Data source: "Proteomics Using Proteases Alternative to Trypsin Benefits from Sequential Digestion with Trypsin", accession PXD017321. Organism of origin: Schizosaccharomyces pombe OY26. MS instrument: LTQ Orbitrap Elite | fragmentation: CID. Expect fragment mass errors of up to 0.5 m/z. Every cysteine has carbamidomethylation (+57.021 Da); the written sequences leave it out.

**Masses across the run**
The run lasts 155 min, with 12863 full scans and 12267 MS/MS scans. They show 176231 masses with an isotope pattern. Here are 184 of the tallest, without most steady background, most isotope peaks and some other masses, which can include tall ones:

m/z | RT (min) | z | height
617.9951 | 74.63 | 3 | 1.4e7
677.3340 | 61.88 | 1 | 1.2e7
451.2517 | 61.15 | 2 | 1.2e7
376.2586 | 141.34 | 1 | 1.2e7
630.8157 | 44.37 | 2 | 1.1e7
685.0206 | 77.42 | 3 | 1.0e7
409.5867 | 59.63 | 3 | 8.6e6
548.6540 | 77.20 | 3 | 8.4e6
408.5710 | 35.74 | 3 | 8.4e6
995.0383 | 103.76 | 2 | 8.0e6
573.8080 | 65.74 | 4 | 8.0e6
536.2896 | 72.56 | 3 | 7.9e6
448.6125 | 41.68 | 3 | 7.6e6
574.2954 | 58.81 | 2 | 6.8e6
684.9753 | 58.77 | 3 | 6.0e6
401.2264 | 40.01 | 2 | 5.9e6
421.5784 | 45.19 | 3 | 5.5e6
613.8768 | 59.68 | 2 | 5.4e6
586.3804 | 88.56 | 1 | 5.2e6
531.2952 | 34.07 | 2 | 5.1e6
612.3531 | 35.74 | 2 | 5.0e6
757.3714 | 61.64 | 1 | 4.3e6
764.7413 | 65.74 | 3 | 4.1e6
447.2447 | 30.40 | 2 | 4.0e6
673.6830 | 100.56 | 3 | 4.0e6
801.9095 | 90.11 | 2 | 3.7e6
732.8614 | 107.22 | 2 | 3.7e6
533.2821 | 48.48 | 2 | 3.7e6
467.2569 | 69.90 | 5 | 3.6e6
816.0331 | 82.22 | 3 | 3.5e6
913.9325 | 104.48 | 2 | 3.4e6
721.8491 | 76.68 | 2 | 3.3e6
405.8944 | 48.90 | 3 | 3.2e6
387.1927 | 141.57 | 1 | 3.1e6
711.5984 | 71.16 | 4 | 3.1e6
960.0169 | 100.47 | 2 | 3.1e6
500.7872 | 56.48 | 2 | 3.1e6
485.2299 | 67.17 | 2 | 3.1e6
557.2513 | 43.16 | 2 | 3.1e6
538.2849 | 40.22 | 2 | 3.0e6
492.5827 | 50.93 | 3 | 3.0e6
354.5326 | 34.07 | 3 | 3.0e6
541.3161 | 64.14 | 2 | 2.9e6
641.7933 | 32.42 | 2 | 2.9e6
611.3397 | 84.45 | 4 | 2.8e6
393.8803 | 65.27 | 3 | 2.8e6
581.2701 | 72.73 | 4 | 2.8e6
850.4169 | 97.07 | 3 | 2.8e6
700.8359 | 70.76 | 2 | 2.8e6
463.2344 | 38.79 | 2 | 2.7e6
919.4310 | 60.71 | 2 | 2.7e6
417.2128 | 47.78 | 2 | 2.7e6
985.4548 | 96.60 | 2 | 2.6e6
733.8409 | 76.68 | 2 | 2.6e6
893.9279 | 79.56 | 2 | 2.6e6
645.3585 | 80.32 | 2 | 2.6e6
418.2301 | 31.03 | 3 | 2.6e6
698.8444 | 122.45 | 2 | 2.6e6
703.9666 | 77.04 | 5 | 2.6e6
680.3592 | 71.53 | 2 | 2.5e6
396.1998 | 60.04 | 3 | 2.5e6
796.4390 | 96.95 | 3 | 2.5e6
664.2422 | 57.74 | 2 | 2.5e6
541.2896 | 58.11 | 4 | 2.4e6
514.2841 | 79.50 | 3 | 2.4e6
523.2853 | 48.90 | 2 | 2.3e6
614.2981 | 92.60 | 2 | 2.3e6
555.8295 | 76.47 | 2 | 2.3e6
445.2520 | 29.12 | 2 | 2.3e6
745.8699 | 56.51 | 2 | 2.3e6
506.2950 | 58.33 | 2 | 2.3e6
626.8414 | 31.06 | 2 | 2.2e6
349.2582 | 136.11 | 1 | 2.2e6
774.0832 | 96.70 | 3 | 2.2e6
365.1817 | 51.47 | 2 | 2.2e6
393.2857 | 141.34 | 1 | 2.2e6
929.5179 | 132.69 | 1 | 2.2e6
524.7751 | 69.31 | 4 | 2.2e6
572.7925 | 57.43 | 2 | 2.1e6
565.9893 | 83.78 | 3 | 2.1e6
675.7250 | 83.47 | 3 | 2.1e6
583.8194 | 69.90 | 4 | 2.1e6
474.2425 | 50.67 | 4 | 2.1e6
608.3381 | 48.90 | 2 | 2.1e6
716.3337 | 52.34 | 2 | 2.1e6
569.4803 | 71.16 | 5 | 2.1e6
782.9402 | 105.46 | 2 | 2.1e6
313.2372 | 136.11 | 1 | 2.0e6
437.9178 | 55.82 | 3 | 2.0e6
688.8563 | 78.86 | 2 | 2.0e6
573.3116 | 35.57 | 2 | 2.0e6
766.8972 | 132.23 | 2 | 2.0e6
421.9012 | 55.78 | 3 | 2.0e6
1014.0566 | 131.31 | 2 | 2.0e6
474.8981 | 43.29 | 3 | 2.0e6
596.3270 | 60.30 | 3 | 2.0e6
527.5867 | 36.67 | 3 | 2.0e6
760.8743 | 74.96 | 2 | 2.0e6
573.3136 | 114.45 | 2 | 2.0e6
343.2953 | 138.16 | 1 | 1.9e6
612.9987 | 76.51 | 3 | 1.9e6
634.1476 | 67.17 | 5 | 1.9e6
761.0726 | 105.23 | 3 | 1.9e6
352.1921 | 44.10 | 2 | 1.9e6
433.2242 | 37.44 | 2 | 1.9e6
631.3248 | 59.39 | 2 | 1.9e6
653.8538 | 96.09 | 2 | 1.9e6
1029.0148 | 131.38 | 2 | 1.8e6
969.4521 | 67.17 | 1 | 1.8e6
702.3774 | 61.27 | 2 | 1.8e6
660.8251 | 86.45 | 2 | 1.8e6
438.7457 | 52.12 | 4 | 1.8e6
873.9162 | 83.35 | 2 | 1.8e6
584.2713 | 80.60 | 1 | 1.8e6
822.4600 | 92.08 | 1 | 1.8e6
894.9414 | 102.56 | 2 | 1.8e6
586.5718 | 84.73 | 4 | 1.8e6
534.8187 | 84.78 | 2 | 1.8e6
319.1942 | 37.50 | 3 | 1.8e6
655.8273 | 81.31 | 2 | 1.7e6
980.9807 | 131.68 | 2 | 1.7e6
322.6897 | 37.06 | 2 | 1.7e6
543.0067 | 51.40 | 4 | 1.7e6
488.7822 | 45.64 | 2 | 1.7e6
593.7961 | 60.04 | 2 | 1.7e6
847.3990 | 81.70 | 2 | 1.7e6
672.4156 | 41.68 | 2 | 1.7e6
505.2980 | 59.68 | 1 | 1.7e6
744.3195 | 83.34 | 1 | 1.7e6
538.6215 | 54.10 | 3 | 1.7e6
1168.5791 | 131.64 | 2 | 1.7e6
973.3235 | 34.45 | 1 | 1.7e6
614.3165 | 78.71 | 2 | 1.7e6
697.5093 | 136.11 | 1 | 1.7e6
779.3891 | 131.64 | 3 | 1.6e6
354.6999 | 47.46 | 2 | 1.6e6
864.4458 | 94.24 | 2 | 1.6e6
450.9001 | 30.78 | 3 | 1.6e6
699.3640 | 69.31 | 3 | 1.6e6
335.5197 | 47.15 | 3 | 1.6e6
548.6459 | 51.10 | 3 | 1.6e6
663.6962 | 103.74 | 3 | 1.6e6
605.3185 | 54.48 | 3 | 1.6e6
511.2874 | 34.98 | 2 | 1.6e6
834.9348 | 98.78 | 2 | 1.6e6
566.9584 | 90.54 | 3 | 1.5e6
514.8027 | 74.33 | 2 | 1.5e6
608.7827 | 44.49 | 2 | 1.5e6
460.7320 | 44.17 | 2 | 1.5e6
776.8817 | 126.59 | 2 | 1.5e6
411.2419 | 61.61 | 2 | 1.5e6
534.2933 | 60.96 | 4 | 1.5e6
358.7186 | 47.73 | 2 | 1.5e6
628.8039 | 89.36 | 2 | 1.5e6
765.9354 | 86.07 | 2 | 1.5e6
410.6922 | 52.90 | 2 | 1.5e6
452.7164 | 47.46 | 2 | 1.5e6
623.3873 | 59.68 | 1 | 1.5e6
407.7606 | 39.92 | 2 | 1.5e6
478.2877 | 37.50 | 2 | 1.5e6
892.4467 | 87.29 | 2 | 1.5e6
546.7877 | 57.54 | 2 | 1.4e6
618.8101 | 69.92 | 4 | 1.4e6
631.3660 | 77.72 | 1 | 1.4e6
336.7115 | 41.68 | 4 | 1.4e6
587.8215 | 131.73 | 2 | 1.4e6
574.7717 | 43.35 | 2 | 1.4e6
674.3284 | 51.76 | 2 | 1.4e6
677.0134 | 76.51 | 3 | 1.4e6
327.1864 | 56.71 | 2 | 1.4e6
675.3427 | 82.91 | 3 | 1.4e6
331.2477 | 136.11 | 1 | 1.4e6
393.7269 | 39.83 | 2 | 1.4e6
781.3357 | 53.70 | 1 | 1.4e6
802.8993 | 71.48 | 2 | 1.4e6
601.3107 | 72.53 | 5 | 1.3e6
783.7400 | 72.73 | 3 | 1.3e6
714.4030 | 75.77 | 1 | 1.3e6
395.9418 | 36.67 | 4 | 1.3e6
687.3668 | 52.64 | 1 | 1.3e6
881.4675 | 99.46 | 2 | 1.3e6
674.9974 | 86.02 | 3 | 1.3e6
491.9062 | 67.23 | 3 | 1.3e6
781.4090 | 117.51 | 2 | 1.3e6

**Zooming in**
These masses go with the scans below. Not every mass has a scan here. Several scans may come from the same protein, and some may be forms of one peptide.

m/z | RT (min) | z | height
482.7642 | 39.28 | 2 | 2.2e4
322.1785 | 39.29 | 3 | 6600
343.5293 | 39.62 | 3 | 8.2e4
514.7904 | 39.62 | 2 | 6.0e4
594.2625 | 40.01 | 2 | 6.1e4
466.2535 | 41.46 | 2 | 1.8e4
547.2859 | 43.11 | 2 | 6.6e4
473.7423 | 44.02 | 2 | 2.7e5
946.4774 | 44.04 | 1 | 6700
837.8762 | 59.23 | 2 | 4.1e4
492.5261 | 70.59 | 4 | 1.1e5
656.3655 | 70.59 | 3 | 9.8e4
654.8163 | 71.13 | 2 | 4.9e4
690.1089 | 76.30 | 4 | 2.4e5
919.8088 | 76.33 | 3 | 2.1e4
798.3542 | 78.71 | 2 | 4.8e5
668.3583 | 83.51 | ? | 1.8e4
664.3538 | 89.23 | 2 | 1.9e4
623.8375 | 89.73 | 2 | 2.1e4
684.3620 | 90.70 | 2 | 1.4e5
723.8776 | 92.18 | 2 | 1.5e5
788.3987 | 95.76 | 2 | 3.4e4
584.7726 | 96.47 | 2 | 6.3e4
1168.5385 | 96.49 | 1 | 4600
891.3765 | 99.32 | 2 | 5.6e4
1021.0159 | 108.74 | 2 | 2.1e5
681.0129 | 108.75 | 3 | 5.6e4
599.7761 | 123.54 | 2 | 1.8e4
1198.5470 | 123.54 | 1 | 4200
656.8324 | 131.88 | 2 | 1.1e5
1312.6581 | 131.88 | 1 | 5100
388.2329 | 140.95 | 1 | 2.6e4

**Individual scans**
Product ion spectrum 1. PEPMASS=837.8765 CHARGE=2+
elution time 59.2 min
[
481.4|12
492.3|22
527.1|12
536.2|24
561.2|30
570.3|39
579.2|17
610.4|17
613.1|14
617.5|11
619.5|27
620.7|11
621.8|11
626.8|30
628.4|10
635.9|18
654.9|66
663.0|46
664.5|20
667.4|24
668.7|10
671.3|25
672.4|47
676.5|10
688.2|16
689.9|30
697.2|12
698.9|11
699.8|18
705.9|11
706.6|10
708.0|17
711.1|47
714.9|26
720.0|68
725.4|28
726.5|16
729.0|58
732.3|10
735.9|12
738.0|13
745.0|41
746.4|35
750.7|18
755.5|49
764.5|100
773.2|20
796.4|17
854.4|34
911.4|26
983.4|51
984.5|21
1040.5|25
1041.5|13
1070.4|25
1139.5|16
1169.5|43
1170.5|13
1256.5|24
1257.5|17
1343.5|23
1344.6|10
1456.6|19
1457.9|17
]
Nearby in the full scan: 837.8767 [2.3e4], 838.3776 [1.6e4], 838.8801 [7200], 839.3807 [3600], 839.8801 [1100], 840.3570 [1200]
Suggested sequence: GEPINREDEESSLAE
ID confidence: confident, 99%
Competing matches: none in contention
Identified fragments: 745.0 = y13 2+ | 667.4 = b6 | 796.4 = b7 | 911.4 = b8 | 1040.5 = b9 | 1169.5 = b10 | 1256.5 = b11 | 1343.5 = b12 | 672.4 = b12 2+ | 1456.6 = b13 | 729.0 = b13 2+ | 764.5 = y7 or b14 2+ | 1041.5 = b9 isotope | 1170.5 = b10 isotope | 1257.5 = b11 isotope | 1344.6 = b12 isotope

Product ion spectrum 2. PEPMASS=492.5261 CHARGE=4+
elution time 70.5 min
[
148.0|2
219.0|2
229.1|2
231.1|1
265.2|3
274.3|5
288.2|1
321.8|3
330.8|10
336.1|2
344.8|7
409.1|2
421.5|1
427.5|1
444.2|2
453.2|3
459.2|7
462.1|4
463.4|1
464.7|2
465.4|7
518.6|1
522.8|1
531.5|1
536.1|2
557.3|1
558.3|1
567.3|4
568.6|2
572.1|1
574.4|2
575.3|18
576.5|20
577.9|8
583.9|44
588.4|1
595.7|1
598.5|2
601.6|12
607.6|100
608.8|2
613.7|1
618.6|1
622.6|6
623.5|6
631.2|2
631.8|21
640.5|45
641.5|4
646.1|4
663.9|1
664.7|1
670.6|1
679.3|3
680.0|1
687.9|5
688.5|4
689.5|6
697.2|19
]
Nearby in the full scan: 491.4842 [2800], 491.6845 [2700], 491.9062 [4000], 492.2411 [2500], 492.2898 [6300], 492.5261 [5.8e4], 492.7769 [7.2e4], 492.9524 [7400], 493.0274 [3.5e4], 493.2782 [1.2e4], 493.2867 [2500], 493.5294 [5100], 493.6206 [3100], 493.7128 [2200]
Suggested sequence: ARFSILQTQLRHTPVAE
ID confidence: confident, 99%
Competing matches: none in contention
Identified fragments: 219.0 = y2 | 576.5 = y10 2+ | 640.5 = y11 2+ | 697.2 = y12 2+ | 575.3 = b5 | 688.5 = b6 | 583.9 = b15 3+ | 607.6 = b16 3+ | 577.9 = b15-H2O 3+ | 631.8 = y11-NH3 2+ or y11-H2O 2+

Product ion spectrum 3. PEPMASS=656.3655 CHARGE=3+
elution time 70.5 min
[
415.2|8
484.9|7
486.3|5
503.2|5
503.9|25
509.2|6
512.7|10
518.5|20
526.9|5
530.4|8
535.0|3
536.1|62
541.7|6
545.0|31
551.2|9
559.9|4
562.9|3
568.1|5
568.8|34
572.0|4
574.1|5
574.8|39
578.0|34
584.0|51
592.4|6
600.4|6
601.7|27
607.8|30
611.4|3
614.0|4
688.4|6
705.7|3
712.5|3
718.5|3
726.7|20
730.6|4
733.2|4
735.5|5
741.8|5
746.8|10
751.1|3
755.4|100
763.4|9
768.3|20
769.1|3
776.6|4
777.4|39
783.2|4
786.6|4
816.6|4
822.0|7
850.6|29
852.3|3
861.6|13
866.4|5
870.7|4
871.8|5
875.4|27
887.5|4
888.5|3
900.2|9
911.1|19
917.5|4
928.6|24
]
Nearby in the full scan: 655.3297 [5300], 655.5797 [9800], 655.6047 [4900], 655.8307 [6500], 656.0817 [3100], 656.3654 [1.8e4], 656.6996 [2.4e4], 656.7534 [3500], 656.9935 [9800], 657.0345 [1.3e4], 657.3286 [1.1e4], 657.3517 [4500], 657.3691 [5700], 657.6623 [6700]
Same neutral mass as scan 2, in a different charge state and at about the same time. Shared peaks include scan 2's b6, b15 3+ and b16 3+.
Suggested sequence: ARFSILQTQLRHTPVAE
ID confidence: fairly confident, 90%
Competing matches: none in contention
Identified fragments: 415.2 = y4 | 688.4 = b6 | 917.5 = b8 | 726.7 = b12 2+ | 777.4 = b13 2+ | 518.5 = b13 3+ | 875.4 = b15 2+ | 584.0 = b15 3+ | 607.8 = b16 3+ | 861.6 = y15-H2O 2+

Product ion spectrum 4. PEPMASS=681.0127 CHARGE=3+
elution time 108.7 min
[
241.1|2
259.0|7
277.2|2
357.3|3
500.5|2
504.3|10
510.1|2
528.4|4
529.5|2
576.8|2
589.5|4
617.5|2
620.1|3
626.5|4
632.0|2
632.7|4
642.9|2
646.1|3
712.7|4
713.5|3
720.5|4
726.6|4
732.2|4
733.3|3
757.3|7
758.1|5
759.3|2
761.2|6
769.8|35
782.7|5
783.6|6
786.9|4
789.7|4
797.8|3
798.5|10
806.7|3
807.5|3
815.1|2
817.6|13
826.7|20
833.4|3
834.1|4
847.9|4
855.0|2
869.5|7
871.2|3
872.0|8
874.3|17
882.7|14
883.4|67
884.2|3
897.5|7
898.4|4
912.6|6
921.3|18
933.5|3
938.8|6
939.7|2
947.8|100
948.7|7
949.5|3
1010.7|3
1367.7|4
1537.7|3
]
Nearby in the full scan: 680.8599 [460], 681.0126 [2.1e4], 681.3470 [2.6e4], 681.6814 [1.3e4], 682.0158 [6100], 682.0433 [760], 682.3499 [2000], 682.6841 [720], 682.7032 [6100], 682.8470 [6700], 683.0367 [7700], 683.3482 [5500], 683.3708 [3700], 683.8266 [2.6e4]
Suggested sequence: TVVEVPNVRWEDIGGLEE
ID confidence: confident, 99%
Competing matches: none in contention
Identified fragments: 277.2 = y2 | 504.3 = y5 | 757.3 = y13 2+ | 921.3 = y16 2+ | 528.4 = b5 | 1537.7 = b13 | 769.8 = b13 2+ | 826.7 = b15 2+ | 883.4 = b16 2+ | 947.8 = b17 2+ | 817.6 = b15-H2O 2+ | 874.3 = b16-H2O 2+

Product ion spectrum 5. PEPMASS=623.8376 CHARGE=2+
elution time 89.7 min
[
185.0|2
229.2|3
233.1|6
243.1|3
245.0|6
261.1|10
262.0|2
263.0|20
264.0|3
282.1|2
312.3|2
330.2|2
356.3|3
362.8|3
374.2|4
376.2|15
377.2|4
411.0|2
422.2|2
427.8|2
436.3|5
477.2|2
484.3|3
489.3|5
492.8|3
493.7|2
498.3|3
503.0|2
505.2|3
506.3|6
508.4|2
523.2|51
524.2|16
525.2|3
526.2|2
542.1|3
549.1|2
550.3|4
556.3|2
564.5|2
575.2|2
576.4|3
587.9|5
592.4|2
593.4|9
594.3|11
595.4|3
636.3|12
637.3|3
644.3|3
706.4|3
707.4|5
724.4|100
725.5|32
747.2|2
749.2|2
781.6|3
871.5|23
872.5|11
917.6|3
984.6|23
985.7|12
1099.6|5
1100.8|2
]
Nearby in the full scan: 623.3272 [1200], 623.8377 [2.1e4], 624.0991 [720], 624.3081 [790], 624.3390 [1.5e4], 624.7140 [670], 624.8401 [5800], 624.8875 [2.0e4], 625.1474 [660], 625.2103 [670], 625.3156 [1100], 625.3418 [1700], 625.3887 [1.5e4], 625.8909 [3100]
Suggested sequence: KNSPAIIFIDE
ID confidence: confident, 99%
Competing matches: none in contention
Identified fragments: 263.0 = y2 | 376.2 = y3 | 523.2 = y4 | 636.3 = y5 | 917.6 = y8 | 243.1 = b2 | 330.2 = b3 | 498.3 = b5 | 724.4 = b7 | 871.5 = b8 | 984.6 = b9 | 1099.6 = b10 | 245.0 = y2-H2O | 505.2 = y4-H2O | 312.3 = b3-H2O | 593.4 = b6-H2O | 594.3 = b6-NH3 | 706.4 = b7-H2O | 707.4 = b7-NH3 | 377.2 = y3 isotope | 524.2 = y4 isotope | 595.4 = b6-NH3 isotope | 637.3 = y5 isotope | 725.5 = b7 isotope | 872.5 = b8 isotope | 985.7 = b9 isotope | 1100.8 = b10 isotope

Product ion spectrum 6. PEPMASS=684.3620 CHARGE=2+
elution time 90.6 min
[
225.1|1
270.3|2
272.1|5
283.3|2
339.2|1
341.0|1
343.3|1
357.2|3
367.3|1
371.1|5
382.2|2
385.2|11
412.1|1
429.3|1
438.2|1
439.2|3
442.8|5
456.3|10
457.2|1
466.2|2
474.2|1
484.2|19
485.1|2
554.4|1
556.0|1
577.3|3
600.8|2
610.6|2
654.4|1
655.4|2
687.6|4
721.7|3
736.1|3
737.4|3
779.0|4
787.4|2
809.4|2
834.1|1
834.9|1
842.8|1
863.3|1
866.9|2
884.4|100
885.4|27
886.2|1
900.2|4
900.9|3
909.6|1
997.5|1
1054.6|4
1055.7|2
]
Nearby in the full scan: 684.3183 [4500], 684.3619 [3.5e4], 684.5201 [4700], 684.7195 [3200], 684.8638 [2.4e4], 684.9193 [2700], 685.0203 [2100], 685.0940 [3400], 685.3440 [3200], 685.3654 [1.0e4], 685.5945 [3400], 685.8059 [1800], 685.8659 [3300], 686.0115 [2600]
Suggested sequence: VDVGIPDPTGRLE
ID confidence: confident, 99%
Competing matches: none in contention
Identified fragments: 474.2 = y4 | 787.4 = y7 | 884.4 = y8 | 442.8 = y8 2+ | 1054.6 = y10 | 577.3 = y11 2+ | 371.1 = b4 | 484.2 = b5 | 385.2 = y7-H2O 2+ | 466.2 = b5-H2O | 456.3 = a5 | 485.1 = b5 isotope | 885.4 = y8 isotope | 1055.7 = y10 isotope

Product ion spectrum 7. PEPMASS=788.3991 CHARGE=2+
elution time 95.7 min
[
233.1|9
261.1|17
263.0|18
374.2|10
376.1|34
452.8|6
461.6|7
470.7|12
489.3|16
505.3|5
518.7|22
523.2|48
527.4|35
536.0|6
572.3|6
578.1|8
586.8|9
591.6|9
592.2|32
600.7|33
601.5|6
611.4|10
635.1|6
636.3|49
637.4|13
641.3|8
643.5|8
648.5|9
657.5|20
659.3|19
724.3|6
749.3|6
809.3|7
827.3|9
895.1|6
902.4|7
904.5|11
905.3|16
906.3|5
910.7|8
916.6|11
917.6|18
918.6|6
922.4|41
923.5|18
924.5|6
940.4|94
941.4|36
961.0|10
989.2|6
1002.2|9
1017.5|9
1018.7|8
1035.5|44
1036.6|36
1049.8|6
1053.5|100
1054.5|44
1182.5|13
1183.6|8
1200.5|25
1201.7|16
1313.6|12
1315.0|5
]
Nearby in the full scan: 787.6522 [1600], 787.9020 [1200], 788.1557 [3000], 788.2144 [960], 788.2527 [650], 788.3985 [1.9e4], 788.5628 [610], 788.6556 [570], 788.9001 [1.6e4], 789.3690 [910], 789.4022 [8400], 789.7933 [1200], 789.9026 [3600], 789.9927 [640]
Relative to scan 5, the neutral mass is about 329.12 Da heavier. Shared peaks include that scan's y2, y3, y4, y5 and y8. Moved by the same mass: scan 5's b2 to 572.3 (b5 here), b3 to 659.3 (b6 here), b5 to 827.3 (b8 here), b7 to 1053.5 (b10 here), b8 to 1200.5 (b11 here).
Suggested sequence: EAEKNSPAIIFIDE
ID confidence: confident, 99%
Competing matches: none in contention
Identified fragments: 263.0 = y2 | 376.1 = y3 | 523.2 = y4 | 636.3 = y5 | 749.3 = y6 | 917.6 = y8 | 724.3 = y13 2+ | 572.3 = b5 | 659.3 = b6 | 827.3 = b8 | 940.4 = b9 | 470.7 = b9 2+ | 1053.5 = b10 | 527.4 = b10 2+ | 1200.5 = b11 | 600.7 = b11 2+ | 1313.6 = b12 | 657.5 = b12 2+ | 505.3 = y4-H2O | 641.3 = b6-H2O | 809.3 = b8-H2O | 922.4 = b9-H2O | 1035.5 = b10-H2O | 1182.5 = b11-H2O | 637.4 = y5 isotope | 918.6 = y8 isotope | 923.5 = b9-H2O isotope | 941.4 = b9 isotope | 1036.6 = b10-H2O isotope | 1054.5 = b10 isotope | 1183.6 = b11-H2O isotope | 1201.7 = b11 isotope

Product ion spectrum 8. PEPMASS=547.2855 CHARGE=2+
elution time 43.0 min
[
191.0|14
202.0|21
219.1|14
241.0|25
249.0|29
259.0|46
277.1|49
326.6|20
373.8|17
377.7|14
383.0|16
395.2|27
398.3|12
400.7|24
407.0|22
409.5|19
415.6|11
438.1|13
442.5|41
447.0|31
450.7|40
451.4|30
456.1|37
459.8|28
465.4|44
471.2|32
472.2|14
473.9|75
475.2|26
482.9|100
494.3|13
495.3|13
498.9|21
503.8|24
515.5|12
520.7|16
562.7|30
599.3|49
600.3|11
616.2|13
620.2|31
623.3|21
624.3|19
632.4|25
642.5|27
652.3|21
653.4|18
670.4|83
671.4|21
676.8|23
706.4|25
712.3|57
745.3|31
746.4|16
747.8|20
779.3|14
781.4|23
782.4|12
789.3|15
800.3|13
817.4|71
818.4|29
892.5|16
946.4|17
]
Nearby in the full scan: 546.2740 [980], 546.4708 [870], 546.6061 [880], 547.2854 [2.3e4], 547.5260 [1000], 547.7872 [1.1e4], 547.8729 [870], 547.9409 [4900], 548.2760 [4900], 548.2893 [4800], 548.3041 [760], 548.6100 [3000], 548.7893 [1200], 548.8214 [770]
Suggested sequence: SNLRKAFEE
ID confidence: confident, 99%
Competing matches: none in contention
Identified fragments: 277.1 = y2 | 623.3 = y5 | 779.3 = y6 | 892.5 = y7 | 447.0 = y7 2+ | 503.8 = y8 2+ | 202.0 = b2 | 471.2 = b4 | 599.3 = b5 | 670.4 = b6 | 817.4 = b7 | 473.9 = b8 2+ | 652.3 = b6-H2O | 472.2 = b4 isotope | 600.3 = b5 isotope | 671.4 = b6 isotope | 818.4 = b7 isotope

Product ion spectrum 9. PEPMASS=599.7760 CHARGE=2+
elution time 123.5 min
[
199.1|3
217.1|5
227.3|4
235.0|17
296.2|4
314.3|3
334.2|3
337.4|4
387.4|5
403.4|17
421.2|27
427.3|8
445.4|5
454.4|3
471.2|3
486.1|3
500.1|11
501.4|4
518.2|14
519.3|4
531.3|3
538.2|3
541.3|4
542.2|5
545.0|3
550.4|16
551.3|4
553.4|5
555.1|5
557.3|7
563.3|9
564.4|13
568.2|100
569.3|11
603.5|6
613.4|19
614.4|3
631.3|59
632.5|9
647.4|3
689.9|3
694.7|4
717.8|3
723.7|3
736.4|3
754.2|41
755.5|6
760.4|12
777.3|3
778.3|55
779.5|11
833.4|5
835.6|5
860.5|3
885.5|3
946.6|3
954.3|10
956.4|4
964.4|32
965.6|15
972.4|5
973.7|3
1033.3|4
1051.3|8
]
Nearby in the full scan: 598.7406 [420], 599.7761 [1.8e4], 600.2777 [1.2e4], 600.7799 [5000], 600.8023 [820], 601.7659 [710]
Suggested sequence: LLSMWFGESE
ID confidence: confident, 99%
Competing matches: none in contention
Identified fragments: 235.0 = y2 | 421.2 = y4 | 568.2 = y5 | 754.2 = y6 | 972.4 = y8 | 631.3 = b5 | 778.3 = b6 | 964.4 = b8 | 1051.3 = b9 | 217.1 = y2-H2O | 954.3 = y8-H2O | 296.2 = b3-H2O | 427.3 = b4-H2O | 613.4 = b5-H2O | 760.4 = b6-H2O | 199.1 = a2 | 569.3 = y5 isotope | 614.4 = b5-H2O isotope | 632.5 = b5 isotope | 779.5 = b6 isotope | 965.6 = b8 isotope

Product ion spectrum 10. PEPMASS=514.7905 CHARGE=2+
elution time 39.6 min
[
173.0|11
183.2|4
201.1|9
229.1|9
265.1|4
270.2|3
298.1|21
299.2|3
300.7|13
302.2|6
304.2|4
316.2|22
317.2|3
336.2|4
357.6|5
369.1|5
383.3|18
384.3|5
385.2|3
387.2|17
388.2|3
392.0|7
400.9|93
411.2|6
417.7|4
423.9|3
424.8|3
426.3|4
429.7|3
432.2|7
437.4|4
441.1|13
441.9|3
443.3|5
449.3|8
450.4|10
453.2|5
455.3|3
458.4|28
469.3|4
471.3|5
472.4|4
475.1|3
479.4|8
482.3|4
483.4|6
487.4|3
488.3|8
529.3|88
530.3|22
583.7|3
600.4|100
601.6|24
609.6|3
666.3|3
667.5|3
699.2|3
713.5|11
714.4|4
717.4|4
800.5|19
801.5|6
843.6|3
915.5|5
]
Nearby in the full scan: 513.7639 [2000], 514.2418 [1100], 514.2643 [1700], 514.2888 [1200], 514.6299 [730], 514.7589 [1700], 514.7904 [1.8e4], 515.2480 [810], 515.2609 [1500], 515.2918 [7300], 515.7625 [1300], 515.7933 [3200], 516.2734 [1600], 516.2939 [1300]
Suggested sequence: IDSIAPKRE
ID confidence: confident, 99%
Competing matches: none in contention
Identified fragments: 304.2 = y2 | 432.2 = y3 | 529.3 = y4 | 265.1 = y4 2+ | 600.4 = y5 | 300.7 = y5 2+ | 713.5 = y6 | 800.5 = y7 | 400.9 = y7 2+ | 915.5 = y8 | 458.4 = y8 2+ | 229.1 = b2 | 316.2 = b3 | 449.3 = y8-H2O 2+ | 298.1 = b3-H2O | 411.2 = b4-H2O | 482.3 = b5-H2O | 201.1 = a2 | 530.3 = y4 isotope | 601.6 = y5 isotope | 714.4 = y6 isotope | 801.5 = y7 isotope

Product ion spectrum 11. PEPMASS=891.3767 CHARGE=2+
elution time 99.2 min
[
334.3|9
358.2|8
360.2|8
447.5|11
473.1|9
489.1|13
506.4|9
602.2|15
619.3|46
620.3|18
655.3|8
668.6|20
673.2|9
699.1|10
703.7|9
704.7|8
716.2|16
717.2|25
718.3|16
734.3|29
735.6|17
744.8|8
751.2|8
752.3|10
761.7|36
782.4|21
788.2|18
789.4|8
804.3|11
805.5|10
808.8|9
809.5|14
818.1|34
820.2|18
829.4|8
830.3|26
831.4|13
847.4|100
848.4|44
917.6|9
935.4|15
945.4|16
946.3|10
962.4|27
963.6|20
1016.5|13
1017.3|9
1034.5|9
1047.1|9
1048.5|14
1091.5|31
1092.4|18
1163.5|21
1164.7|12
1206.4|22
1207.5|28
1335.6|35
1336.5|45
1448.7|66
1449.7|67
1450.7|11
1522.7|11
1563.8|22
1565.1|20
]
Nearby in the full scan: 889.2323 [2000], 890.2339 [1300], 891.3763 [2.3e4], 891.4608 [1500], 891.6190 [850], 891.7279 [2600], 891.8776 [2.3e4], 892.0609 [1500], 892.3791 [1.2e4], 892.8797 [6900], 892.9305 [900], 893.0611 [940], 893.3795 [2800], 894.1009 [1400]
Suggested sequence: KMDMIDLDEDEIDAE
ID confidence: confident, 99%
Competing matches: none in contention
Identified fragments: 334.3 = y3 | 820.2 = y7 | 935.4 = y8 | 1048.5 = y9 | 1163.5 = y10 | 1522.7 = y13 | 506.4 = b4 | 619.3 = b5 | 734.3 = b6 | 847.4 = b7 | 962.4 = b8 | 1091.5 = b9 | 1206.4 = b10 | 1335.6 = b11 | 1448.7 = b12 | 1563.8 = b13 | 818.1 = b14 2+ | 358.2 = b3-NH3 | 489.1 = b4-NH3 | 602.2 = b5-NH3 | 716.2 = b6-H2O | 717.2 = b6-NH3 | 829.4 = b7-H2O | 830.3 = b7-NH3 | 945.4 = b8-NH3 | 620.3 = b5 isotope | 831.4 = b7-NH3 isotope | 848.4 = b7 isotope | 946.3 = b8-NH3 isotope | 963.6 = b8 isotope | 1092.4 = b9 isotope | 1164.7 = y10 isotope | 1449.7 = b12 isotope

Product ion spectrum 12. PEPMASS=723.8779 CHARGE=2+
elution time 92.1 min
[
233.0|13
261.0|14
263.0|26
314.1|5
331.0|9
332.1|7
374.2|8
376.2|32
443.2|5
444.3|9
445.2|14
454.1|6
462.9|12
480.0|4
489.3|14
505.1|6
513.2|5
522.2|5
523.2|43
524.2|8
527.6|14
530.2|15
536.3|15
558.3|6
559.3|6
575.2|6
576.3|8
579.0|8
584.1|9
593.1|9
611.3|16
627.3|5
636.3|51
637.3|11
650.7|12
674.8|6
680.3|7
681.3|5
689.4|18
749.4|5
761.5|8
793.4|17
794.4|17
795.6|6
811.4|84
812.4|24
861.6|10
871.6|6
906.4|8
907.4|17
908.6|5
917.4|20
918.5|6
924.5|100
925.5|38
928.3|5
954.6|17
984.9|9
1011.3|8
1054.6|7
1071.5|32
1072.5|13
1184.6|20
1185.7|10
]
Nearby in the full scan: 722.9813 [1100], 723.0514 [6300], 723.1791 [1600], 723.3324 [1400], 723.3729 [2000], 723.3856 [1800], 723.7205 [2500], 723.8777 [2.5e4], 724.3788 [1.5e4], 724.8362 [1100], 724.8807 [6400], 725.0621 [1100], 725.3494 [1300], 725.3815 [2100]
Against scan 7, the neutral mass is about 129.04 Da lighter. The peaks in common include scan 7's y2, y3, y4, y5, y6 and y8. Shifted by that mass, divided by the ion's charge: that scan's b5 to 443.2 (b4 here), b6 to 530.2 (b5 here), b9 to 811.4 (b8 here), b10 to 924.5 (b9 here), b10 2+ to 462.9 (b9 2+ here).
Suggested sequence: AEKNSPAIIFIDE
ID confidence: confident, 99%
Competing matches: none in contention
Identified fragments: 263.0 = y2 | 376.2 = y3 | 523.2 = y4 | 636.3 = y5 | 749.4 = y6 | 917.4 = y8 | 443.2 = b4 | 530.2 = b5 | 627.3 = b6 | 314.1 = b6 2+ | 811.4 = b8 | 924.5 = b9 | 462.9 = b9 2+ | 1071.5 = b10 | 536.3 = b10 2+ | 1184.6 = b11 | 505.1 = y4-H2O | 513.2 = b5-NH3 | 680.3 = b7-H2O | 793.4 = b8-H2O | 906.4 = b9-H2O | 907.4 = b9-NH3 | 1054.6 = b10-NH3 | 524.2 = y4 isotope | 637.3 = y5 isotope | 812.4 = b8 isotope | 908.6 = b9-NH3 isotope | 918.5 = y8 isotope | 925.5 = b9 isotope | 1072.5 = b10 isotope | 1185.7 = b11 isotope

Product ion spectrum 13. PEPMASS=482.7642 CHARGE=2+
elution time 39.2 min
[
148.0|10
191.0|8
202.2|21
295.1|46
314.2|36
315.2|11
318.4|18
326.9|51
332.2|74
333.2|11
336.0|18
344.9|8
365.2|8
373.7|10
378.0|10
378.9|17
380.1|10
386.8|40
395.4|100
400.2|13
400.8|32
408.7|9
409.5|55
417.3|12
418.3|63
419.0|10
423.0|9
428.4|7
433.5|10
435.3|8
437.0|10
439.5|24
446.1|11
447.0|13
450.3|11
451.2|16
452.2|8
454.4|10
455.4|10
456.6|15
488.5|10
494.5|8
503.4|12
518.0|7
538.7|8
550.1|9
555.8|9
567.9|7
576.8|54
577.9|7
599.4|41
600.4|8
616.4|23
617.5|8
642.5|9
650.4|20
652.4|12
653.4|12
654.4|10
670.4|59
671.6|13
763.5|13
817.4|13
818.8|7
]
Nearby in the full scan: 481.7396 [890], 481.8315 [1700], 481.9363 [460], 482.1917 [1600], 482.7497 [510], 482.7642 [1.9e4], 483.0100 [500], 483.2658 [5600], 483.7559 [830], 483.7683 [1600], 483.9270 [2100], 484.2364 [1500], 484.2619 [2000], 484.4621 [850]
Relative to scan 8, the neutral mass is about 129.04 Da lighter. The peaks in common include that scan's b2, b5, b6 and b7. Moved by the same mass, divided by the ion's charge: scan 8's b8 2+ to 409.5 (b7 2+ here), y2 to 148.0 (y1 here), y5 to 494.5 (y4 here), y6 to 650.4 (y5 here), y7 to 763.5 (y6 here).
Suggested sequence: SNLRKAFE
ID confidence: fairly confident, 95%
Competing matches: none in contention
Identified fragments: 148.0 = y1 | 295.1 = y2 | 494.5 = y4 | 650.4 = y5 | 763.5 = y6 | 439.5 = y7 2+ | 202.2 = b2 | 315.2 = b3 | 599.4 = b5 | 670.4 = b6 | 817.4 = b7 | 409.5 = b7 2+ | 652.4 = b6-H2O | 653.4 = b6-NH3 | 642.5 = a6 | 600.4 = b5 isotope | 671.6 = b6 isotope

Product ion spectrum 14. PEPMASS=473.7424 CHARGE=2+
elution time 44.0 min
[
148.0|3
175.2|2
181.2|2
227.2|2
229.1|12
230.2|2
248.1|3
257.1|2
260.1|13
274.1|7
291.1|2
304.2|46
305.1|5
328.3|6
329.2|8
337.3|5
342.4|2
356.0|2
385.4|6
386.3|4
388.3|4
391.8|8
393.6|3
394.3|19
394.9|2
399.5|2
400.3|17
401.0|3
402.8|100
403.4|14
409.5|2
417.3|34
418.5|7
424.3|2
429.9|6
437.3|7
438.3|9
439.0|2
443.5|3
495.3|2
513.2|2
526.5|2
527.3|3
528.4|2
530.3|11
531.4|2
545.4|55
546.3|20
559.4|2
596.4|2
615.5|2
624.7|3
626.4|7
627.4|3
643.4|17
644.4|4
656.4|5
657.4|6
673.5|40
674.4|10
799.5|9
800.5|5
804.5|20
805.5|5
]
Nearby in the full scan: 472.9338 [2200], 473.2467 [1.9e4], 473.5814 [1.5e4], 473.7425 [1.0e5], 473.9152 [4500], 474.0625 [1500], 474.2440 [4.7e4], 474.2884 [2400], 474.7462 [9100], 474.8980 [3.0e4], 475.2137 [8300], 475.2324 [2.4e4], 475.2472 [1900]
Suggested sequence: AAMQQIRE
ID confidence: confident, 99%
Competing matches: none in contention
Identified fragments: 148.0 = y1 | 304.2 = y2 | 417.3 = y3 | 545.4 = y4 | 673.5 = y5 | 337.3 = y5 2+ | 804.5 = y6 | 402.8 = y6 2+ | 438.3 = y7 2+ | 274.1 = b3 | 530.3 = b5 | 643.4 = b6 | 799.5 = b7 | 527.3 = y4-H2O | 656.4 = y5-NH3 | 513.2 = b5-NH3 | 626.4 = b6-NH3 | 400.3 = y3-NH3 or b7 2+ | 418.5 = y3 isotope | 531.4 = b5 isotope | 546.3 = y4 isotope | 627.4 = b6-NH3 isotope | 644.4 = b6 isotope | 674.4 = y5 isotope | 800.5 = b7 isotope | 805.5 = y6 isotope

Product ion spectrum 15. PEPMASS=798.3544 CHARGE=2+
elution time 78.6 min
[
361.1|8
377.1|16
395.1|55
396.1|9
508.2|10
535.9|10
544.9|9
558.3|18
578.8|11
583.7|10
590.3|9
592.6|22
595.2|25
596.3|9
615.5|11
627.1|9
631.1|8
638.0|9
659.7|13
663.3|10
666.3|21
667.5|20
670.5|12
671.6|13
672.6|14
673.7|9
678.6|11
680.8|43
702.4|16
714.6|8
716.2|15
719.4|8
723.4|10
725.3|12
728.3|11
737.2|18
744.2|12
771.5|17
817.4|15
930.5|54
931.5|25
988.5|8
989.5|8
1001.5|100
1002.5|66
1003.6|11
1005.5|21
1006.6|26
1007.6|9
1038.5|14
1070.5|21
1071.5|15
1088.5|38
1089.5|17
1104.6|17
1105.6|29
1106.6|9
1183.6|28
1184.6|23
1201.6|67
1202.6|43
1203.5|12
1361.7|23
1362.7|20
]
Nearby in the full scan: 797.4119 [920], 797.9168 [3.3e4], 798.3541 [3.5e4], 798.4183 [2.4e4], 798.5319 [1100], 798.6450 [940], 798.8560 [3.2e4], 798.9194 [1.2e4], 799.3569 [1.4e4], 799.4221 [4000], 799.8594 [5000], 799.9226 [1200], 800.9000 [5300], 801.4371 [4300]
Suggested sequence: THGYVGSDLASLCSE
ID confidence: confident, 99%
Competing matches: none in contention
Identified fragments: 395.1 = y3 | 508.2 = y4 | 595.2 = y5 | 666.3 = y6 | 1038.5 = y10 | 558.3 = b5 | 702.4 = b7 | 817.4 = b8 | 930.5 = b9 | 1001.5 = b10 | 1088.5 = b11 | 544.9 = b11 2+ | 1201.6 = b12 | 1361.7 = b13 | 377.1 = y3-H2O | 1070.5 = b11-H2O | 1183.6 = b12-H2O | 396.1 = y3 isotope | 596.3 = y5 isotope | 931.5 = b9 isotope | 1002.5 = b10 isotope | 1071.5 = b11-H2O isotope | 1089.5 = b11 isotope | 1184.6 = b12-H2O isotope | 1202.6 = b12 isotope | 1362.7 = b13 isotope

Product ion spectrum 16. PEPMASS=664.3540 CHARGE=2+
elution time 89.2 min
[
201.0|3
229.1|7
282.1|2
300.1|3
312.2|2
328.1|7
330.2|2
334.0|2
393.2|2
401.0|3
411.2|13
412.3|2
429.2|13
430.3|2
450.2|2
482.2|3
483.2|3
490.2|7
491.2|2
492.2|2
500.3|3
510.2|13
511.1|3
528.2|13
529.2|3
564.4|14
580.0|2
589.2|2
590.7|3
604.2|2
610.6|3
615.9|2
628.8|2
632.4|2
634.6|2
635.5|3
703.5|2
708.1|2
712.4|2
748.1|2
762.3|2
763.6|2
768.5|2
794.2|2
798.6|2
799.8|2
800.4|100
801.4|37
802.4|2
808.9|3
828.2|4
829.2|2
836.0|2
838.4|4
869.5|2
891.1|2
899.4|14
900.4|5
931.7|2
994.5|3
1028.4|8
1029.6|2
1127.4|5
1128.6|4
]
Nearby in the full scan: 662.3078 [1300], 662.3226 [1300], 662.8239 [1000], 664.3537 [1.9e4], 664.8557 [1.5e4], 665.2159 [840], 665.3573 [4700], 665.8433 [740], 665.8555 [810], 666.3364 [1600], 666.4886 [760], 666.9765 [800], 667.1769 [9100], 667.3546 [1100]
Suggested sequence: TVVEVPNVRWE
ID confidence: confident, 99%
Competing matches: none in contention
Identified fragments: 490.2 = y3 | 589.2 = y4 | 800.4 = y6 | 899.4 = y7 | 450.2 = y7 2+ | 1028.4 = y8 | 1127.4 = y9 | 564.4 = y9 2+ | 201.0 = b2 | 300.1 = b3 | 429.2 = b4 | 528.2 = b5 | 838.4 = b8 | 994.5 = b9 | 282.1 = b3-H2O | 411.2 = b4-H2O | 510.2 = b5-H2O | 500.3 = a5 | 412.3 = b4-H2O isotope | 430.3 = b4 isotope | 491.2 = y3 isotope | 511.1 = b5-H2O isotope | 529.2 = b5 isotope | 801.4 = y6 isotope | 900.4 = y7 isotope | 1029.6 = y8 isotope | 1128.6 = y9 isotope

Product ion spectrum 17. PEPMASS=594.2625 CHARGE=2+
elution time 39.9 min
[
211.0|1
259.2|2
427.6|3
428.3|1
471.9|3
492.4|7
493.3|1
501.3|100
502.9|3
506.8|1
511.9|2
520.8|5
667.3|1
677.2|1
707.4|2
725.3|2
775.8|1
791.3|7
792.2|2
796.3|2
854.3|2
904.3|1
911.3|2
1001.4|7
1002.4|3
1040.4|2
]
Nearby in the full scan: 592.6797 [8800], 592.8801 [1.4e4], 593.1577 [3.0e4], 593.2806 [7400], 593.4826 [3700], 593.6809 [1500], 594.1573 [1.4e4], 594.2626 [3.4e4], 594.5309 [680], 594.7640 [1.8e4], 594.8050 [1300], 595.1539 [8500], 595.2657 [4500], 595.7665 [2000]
Against scan 1, the neutral mass is about 487.23 Da lighter. The peaks in common include that scan's b7, b8 and b9. Moved by the same mass, divided by the ion's charge: scan 1's y13 2+ to 501.3 (y8 2+ here).
Suggested sequence: GEPINREDEE
ID confidence: confident, 99%
Competing matches: none in contention
Identified fragments: 791.3 = y6 | 1001.4 = y8 | 501.3 = y8 2+ | 796.3 = b7 | 911.3 = b8 | 1040.4 = b9 | 502.9 = y4-H2O | 492.4 = y8-H2O 2+ | 792.2 = y6 isotope | 1002.4 = y8 isotope

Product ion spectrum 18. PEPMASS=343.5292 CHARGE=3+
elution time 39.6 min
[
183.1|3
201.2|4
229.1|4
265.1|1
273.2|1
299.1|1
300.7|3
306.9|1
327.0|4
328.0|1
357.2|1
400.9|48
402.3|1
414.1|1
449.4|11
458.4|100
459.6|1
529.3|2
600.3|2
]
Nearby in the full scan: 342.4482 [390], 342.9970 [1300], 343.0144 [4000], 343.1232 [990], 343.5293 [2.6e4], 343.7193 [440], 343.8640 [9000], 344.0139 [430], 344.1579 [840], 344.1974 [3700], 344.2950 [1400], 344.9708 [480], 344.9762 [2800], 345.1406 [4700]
Same neutral mass as scan 10, at another charge and at about the same time. Recurring here: scan 10's b2, y4, y5 2+, y7 2+ and y8 2+.
Suggested sequence: IDSIAPKRE
ID confidence: confident, 99%
Competing matches: none in contention
Identified fragments: 529.3 = y4 | 300.7 = y5 2+ | 400.9 = y7 2+ | 458.4 = y8 2+ | 229.1 = b2 | 449.4 = y8-H2O 2+ | 201.2 = a2

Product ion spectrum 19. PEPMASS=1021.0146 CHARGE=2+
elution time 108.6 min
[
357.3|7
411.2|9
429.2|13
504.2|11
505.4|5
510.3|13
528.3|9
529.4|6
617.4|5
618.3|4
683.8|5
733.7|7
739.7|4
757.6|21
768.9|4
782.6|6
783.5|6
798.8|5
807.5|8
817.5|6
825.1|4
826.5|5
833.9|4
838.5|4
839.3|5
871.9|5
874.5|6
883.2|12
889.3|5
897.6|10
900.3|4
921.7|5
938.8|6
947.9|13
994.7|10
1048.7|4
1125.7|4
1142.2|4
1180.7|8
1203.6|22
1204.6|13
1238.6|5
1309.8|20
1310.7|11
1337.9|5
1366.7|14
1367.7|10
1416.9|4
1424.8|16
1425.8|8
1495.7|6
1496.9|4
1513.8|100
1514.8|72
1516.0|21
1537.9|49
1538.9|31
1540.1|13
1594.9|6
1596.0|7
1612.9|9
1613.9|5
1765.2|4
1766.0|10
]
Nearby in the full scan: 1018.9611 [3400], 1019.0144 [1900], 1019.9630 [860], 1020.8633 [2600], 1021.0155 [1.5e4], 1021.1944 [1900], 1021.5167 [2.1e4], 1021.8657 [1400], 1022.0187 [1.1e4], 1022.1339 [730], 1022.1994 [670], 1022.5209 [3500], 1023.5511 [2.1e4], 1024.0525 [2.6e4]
The same neutral mass as scan 4, in a different charge state and at about the same time. Shared peaks include that scan's b5, b13, b15 2+, b16 2+, y5 and y13 2+.
Suggested sequence: TVVEVPNVRWEDIGGLEE
ID confidence: confident, 99%
Competing matches: none in contention
Identified fragments: 504.2 = y5 | 617.4 = y6 | 1203.6 = y10 | 1416.9 = y12 | 1513.8 = y13 | 757.6 = y13 2+ | 1612.9 = y14 | 528.3 = b5 | 838.5 = b8 | 994.7 = b9 | 1180.7 = b10 | 1309.8 = b11 | 1424.8 = b12 | 1537.9 = b13 | 826.5 = b15 2+ | 883.2 = b16 2+ | 1495.7 = y13-H2O | 411.2 = b4-H2O | 510.3 = b5-H2O | 429.2 = b4 or y4-H2O | 505.4 = y5 isotope | 1204.6 = y10 isotope | 1310.7 = b11 isotope | 1425.8 = b12 isotope | 1514.8 = y13 isotope | 1538.9 = b13 isotope | 1613.9 = y14 isotope

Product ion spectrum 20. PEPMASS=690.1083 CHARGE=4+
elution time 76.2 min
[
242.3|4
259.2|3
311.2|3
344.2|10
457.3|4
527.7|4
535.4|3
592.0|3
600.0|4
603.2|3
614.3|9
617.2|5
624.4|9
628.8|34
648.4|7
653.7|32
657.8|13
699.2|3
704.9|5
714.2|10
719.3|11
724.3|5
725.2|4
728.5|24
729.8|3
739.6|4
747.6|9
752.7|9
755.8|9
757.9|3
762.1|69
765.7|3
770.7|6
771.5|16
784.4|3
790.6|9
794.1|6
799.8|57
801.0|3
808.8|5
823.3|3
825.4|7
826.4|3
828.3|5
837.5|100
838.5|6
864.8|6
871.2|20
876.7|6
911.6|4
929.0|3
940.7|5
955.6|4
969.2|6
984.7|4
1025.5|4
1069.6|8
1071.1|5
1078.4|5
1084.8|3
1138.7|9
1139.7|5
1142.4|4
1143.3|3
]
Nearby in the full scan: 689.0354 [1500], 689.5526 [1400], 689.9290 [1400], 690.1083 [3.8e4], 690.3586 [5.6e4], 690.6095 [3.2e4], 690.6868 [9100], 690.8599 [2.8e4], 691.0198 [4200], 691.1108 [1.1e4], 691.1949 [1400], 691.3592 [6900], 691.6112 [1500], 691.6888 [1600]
Suggested sequence: LDSIAKARGASAGDSGGGDRVVNQLLTE
ID confidence: confident, 99%
Competing matches: none in contention
Identified fragments: 603.2 = y5 | 657.8 = b14 2+ | 757.9 = b17 2+ | 719.3 = b23 3+ | 762.1 = b24 3+ | 871.2 = b27 3+ | 344.2 = y3-H2O | 714.2 = y14-H2O 2+ | 747.6 = y23-H2O 3+ | 799.8 = b25 3+ or y16-H2O 2+ | 837.5 = b26 3+ or b8-H2O

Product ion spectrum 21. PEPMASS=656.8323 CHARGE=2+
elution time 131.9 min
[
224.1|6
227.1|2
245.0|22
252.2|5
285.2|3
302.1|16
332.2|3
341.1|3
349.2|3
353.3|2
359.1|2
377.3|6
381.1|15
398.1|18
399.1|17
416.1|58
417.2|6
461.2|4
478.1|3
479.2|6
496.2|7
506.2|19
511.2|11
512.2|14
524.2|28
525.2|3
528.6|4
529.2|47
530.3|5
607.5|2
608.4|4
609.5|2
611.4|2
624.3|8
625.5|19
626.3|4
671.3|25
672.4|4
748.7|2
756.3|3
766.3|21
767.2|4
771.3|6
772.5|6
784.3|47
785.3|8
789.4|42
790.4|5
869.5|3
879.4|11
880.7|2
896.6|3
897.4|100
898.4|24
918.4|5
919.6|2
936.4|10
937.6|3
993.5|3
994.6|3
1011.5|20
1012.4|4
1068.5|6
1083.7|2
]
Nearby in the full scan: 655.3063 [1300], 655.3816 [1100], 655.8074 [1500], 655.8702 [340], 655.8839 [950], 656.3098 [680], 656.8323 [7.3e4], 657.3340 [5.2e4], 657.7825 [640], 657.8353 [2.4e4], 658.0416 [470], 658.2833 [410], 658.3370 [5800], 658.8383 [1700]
Suggested sequence: TGAFFFLINGPE
ID confidence: confident, 99%
Competing matches: none in contention
Identified fragments: 245.0 = y2 | 302.1 = y3 | 416.1 = y4 | 529.2 = y5 | 789.4 = y7 | 936.4 = y8 | 524.2 = b5 | 671.3 = b6 | 784.3 = b7 | 897.4 = b8 | 1011.5 = b9 | 1068.5 = b10 | 227.1 = y2-H2O | 398.1 = y4-H2O | 511.2 = y5-H2O | 512.2 = y5-NH3 | 624.3 = y6-H2O | 771.3 = y7-H2O | 918.4 = y8-H2O | 359.1 = b4-H2O | 506.2 = b5-H2O | 766.3 = b7-H2O | 879.4 = b8-H2O | 993.5 = b9-H2O | 349.2 = a4 | 496.2 = a5 | 756.3 = a7 | 417.2 = y4 isotope | 525.2 = b5 isotope | 530.3 = y5 isotope | 672.4 = b6 isotope | 767.2 = b7-H2O isotope | 785.3 = b7 isotope | 790.4 = y7 isotope | 898.4 = b8 isotope | 937.6 = y8 isotope | 1012.4 = b9 isotope

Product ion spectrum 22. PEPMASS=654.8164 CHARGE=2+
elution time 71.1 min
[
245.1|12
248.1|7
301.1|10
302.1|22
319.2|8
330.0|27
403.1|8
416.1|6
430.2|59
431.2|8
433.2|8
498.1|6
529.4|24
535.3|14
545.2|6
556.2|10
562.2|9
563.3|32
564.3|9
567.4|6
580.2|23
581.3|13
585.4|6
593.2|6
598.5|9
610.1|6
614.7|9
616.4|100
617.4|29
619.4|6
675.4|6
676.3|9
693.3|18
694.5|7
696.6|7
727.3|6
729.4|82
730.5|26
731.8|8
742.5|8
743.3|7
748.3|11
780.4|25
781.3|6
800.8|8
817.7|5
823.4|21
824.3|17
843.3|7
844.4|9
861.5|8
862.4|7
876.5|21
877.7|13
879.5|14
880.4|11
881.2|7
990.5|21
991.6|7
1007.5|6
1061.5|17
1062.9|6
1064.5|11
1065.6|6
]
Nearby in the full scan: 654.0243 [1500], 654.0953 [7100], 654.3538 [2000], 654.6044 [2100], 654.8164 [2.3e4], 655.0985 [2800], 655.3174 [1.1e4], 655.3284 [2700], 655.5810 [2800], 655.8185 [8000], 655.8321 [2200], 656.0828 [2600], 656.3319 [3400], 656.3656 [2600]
Suggested sequence: CSANFISVKGPE
ID confidence: confident, 99%
Competing matches: none in contention
Identified fragments: 245.1 = y2 | 302.1 = y3 | 430.2 = y4 | 529.4 = y5 | 616.4 = y6 | 729.4 = y7 | 876.5 = y8 | 990.5 = y9 | 1061.5 = y10 | 248.1 = b2 | 319.2 = b3 | 433.2 = b4 | 580.2 = b5 | 693.3 = b6 | 780.4 = b7 | 879.5 = b8 | 1007.5 = b9 | 1064.5 = b10 | 301.1 = b3-H2O | 416.1 = b4-NH3 | 562.2 = b5-H2O | 563.3 = b5-NH3 | 675.4 = b6-H2O | 676.3 = b6-NH3 | 431.2 = y4 isotope | 564.3 = b5-NH3 isotope | 617.4 = y6 isotope | 730.5 = y7 isotope | 781.3 = b7 isotope | 991.6 = y9 isotope | 1065.6 = b10 isotope

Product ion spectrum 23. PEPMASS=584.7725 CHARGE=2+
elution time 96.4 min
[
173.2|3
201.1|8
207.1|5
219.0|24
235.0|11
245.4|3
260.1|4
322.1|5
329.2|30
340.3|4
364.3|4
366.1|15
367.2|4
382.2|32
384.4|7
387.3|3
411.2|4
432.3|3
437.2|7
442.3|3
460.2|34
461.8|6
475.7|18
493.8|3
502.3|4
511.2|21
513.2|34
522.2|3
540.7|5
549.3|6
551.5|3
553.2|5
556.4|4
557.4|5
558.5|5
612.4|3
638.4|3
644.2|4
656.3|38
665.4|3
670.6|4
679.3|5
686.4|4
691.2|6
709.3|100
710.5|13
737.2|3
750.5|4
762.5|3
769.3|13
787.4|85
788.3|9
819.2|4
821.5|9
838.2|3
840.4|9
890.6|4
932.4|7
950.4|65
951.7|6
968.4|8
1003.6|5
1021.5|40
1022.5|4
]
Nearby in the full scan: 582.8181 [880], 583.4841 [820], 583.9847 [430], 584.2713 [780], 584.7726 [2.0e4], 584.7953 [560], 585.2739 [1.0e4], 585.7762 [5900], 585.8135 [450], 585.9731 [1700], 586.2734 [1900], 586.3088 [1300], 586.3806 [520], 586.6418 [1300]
Suggested sequence: TVQMPVMYAE
ID confidence: confident, 99%
Competing matches: none in contention
Identified fragments: 219.0 = y2 | 382.2 = y3 | 513.2 = y4 | 612.4 = y5 | 709.3 = y6 | 840.4 = y7 | 968.4 = y8 | 201.1 = b2 | 329.2 = b3 | 460.2 = b4 | 557.4 = b5 | 656.3 = b6 | 787.4 = b7 | 950.4 = b8 | 1021.5 = b9 | 691.2 = y6-H2O | 442.3 = b4-H2O | 638.4 = b6-H2O | 769.3 = b7-H2O | 932.4 = b8-H2O | 173.2 = a2 | 432.3 = a4 | 788.3 = b7 isotope | 1022.5 = b9 isotope

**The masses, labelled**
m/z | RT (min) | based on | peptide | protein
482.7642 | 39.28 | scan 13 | SNLRKAFE | cdc48
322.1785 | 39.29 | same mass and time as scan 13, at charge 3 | SNLRKAFE | cdc48
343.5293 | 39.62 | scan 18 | IDSIAPKRE | cdc48
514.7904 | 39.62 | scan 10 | IDSIAPKRE | cdc48
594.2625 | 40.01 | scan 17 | GEPINREDEE | cdc48
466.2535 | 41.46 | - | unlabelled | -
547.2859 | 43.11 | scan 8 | SNLRKAFEE | cdc48
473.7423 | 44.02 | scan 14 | AAMQQIRE | cdc48
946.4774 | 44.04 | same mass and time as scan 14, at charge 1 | AAMQQIRE | cdc48
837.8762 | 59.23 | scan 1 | GEPINREDEESSLAE | cdc48
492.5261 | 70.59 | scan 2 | ARFSILQTQLRHTPVAE | cdc48
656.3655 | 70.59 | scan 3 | ARFSILQTQLRHTPVAE | cdc48
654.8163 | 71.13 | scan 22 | CSANFISVKGPE | cdc48
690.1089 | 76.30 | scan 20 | LDSIAKARGASAGDSGGGDRVVNQLLTE | cdc48
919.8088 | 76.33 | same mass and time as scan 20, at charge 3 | LDSIAKARGASAGDSGGGDRVVNQLLTE | cdc48
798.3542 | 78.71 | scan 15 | THGYVGSDLASLCSE | cdc48
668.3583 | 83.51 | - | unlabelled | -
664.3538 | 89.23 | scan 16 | TVVEVPNVRWE | cdc48
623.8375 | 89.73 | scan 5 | KNSPAIIFIDE | cdc48
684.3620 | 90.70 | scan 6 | VDVGIPDPTGRLE | cdc48
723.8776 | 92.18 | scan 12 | AEKNSPAIIFIDE | cdc48
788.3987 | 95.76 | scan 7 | EAEKNSPAIIFIDE | cdc48
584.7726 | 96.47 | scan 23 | TVQMPVMYAE | cdc48
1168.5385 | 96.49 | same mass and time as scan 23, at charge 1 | TVQMPVMYAE | cdc48
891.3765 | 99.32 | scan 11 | KMDMIDLDEDEIDAE | cdc48
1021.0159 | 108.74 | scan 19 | TVVEVPNVRWEDIGGLEE | cdc48
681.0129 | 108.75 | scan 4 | TVVEVPNVRWEDIGGLEE | cdc48
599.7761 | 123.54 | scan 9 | LLSMWFGESE | cdc48
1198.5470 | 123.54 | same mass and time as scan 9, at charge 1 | LLSMWFGESE | cdc48
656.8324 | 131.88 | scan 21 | TGAFFFLINGPE | cdc48
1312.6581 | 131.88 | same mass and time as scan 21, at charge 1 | TGAFFFLINGPE | cdc48
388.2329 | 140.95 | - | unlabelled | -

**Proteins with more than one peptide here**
- Scans 1, 2, 3, 4, 5, 6, 7, 8, 9, 10, 11, 12, 13, 14, 15, 16, 17, 18, 19, 20, 21, 22 and 23: 20 peptides of Cell division cycle protein 48 (cdc48, Q9P3A7). These scans cover residues 206-220, 282-293, 304-334, 387-399, 423-460, 487-504, 512-521, 555-576, 599-626 and 671-687 of its 815 residues.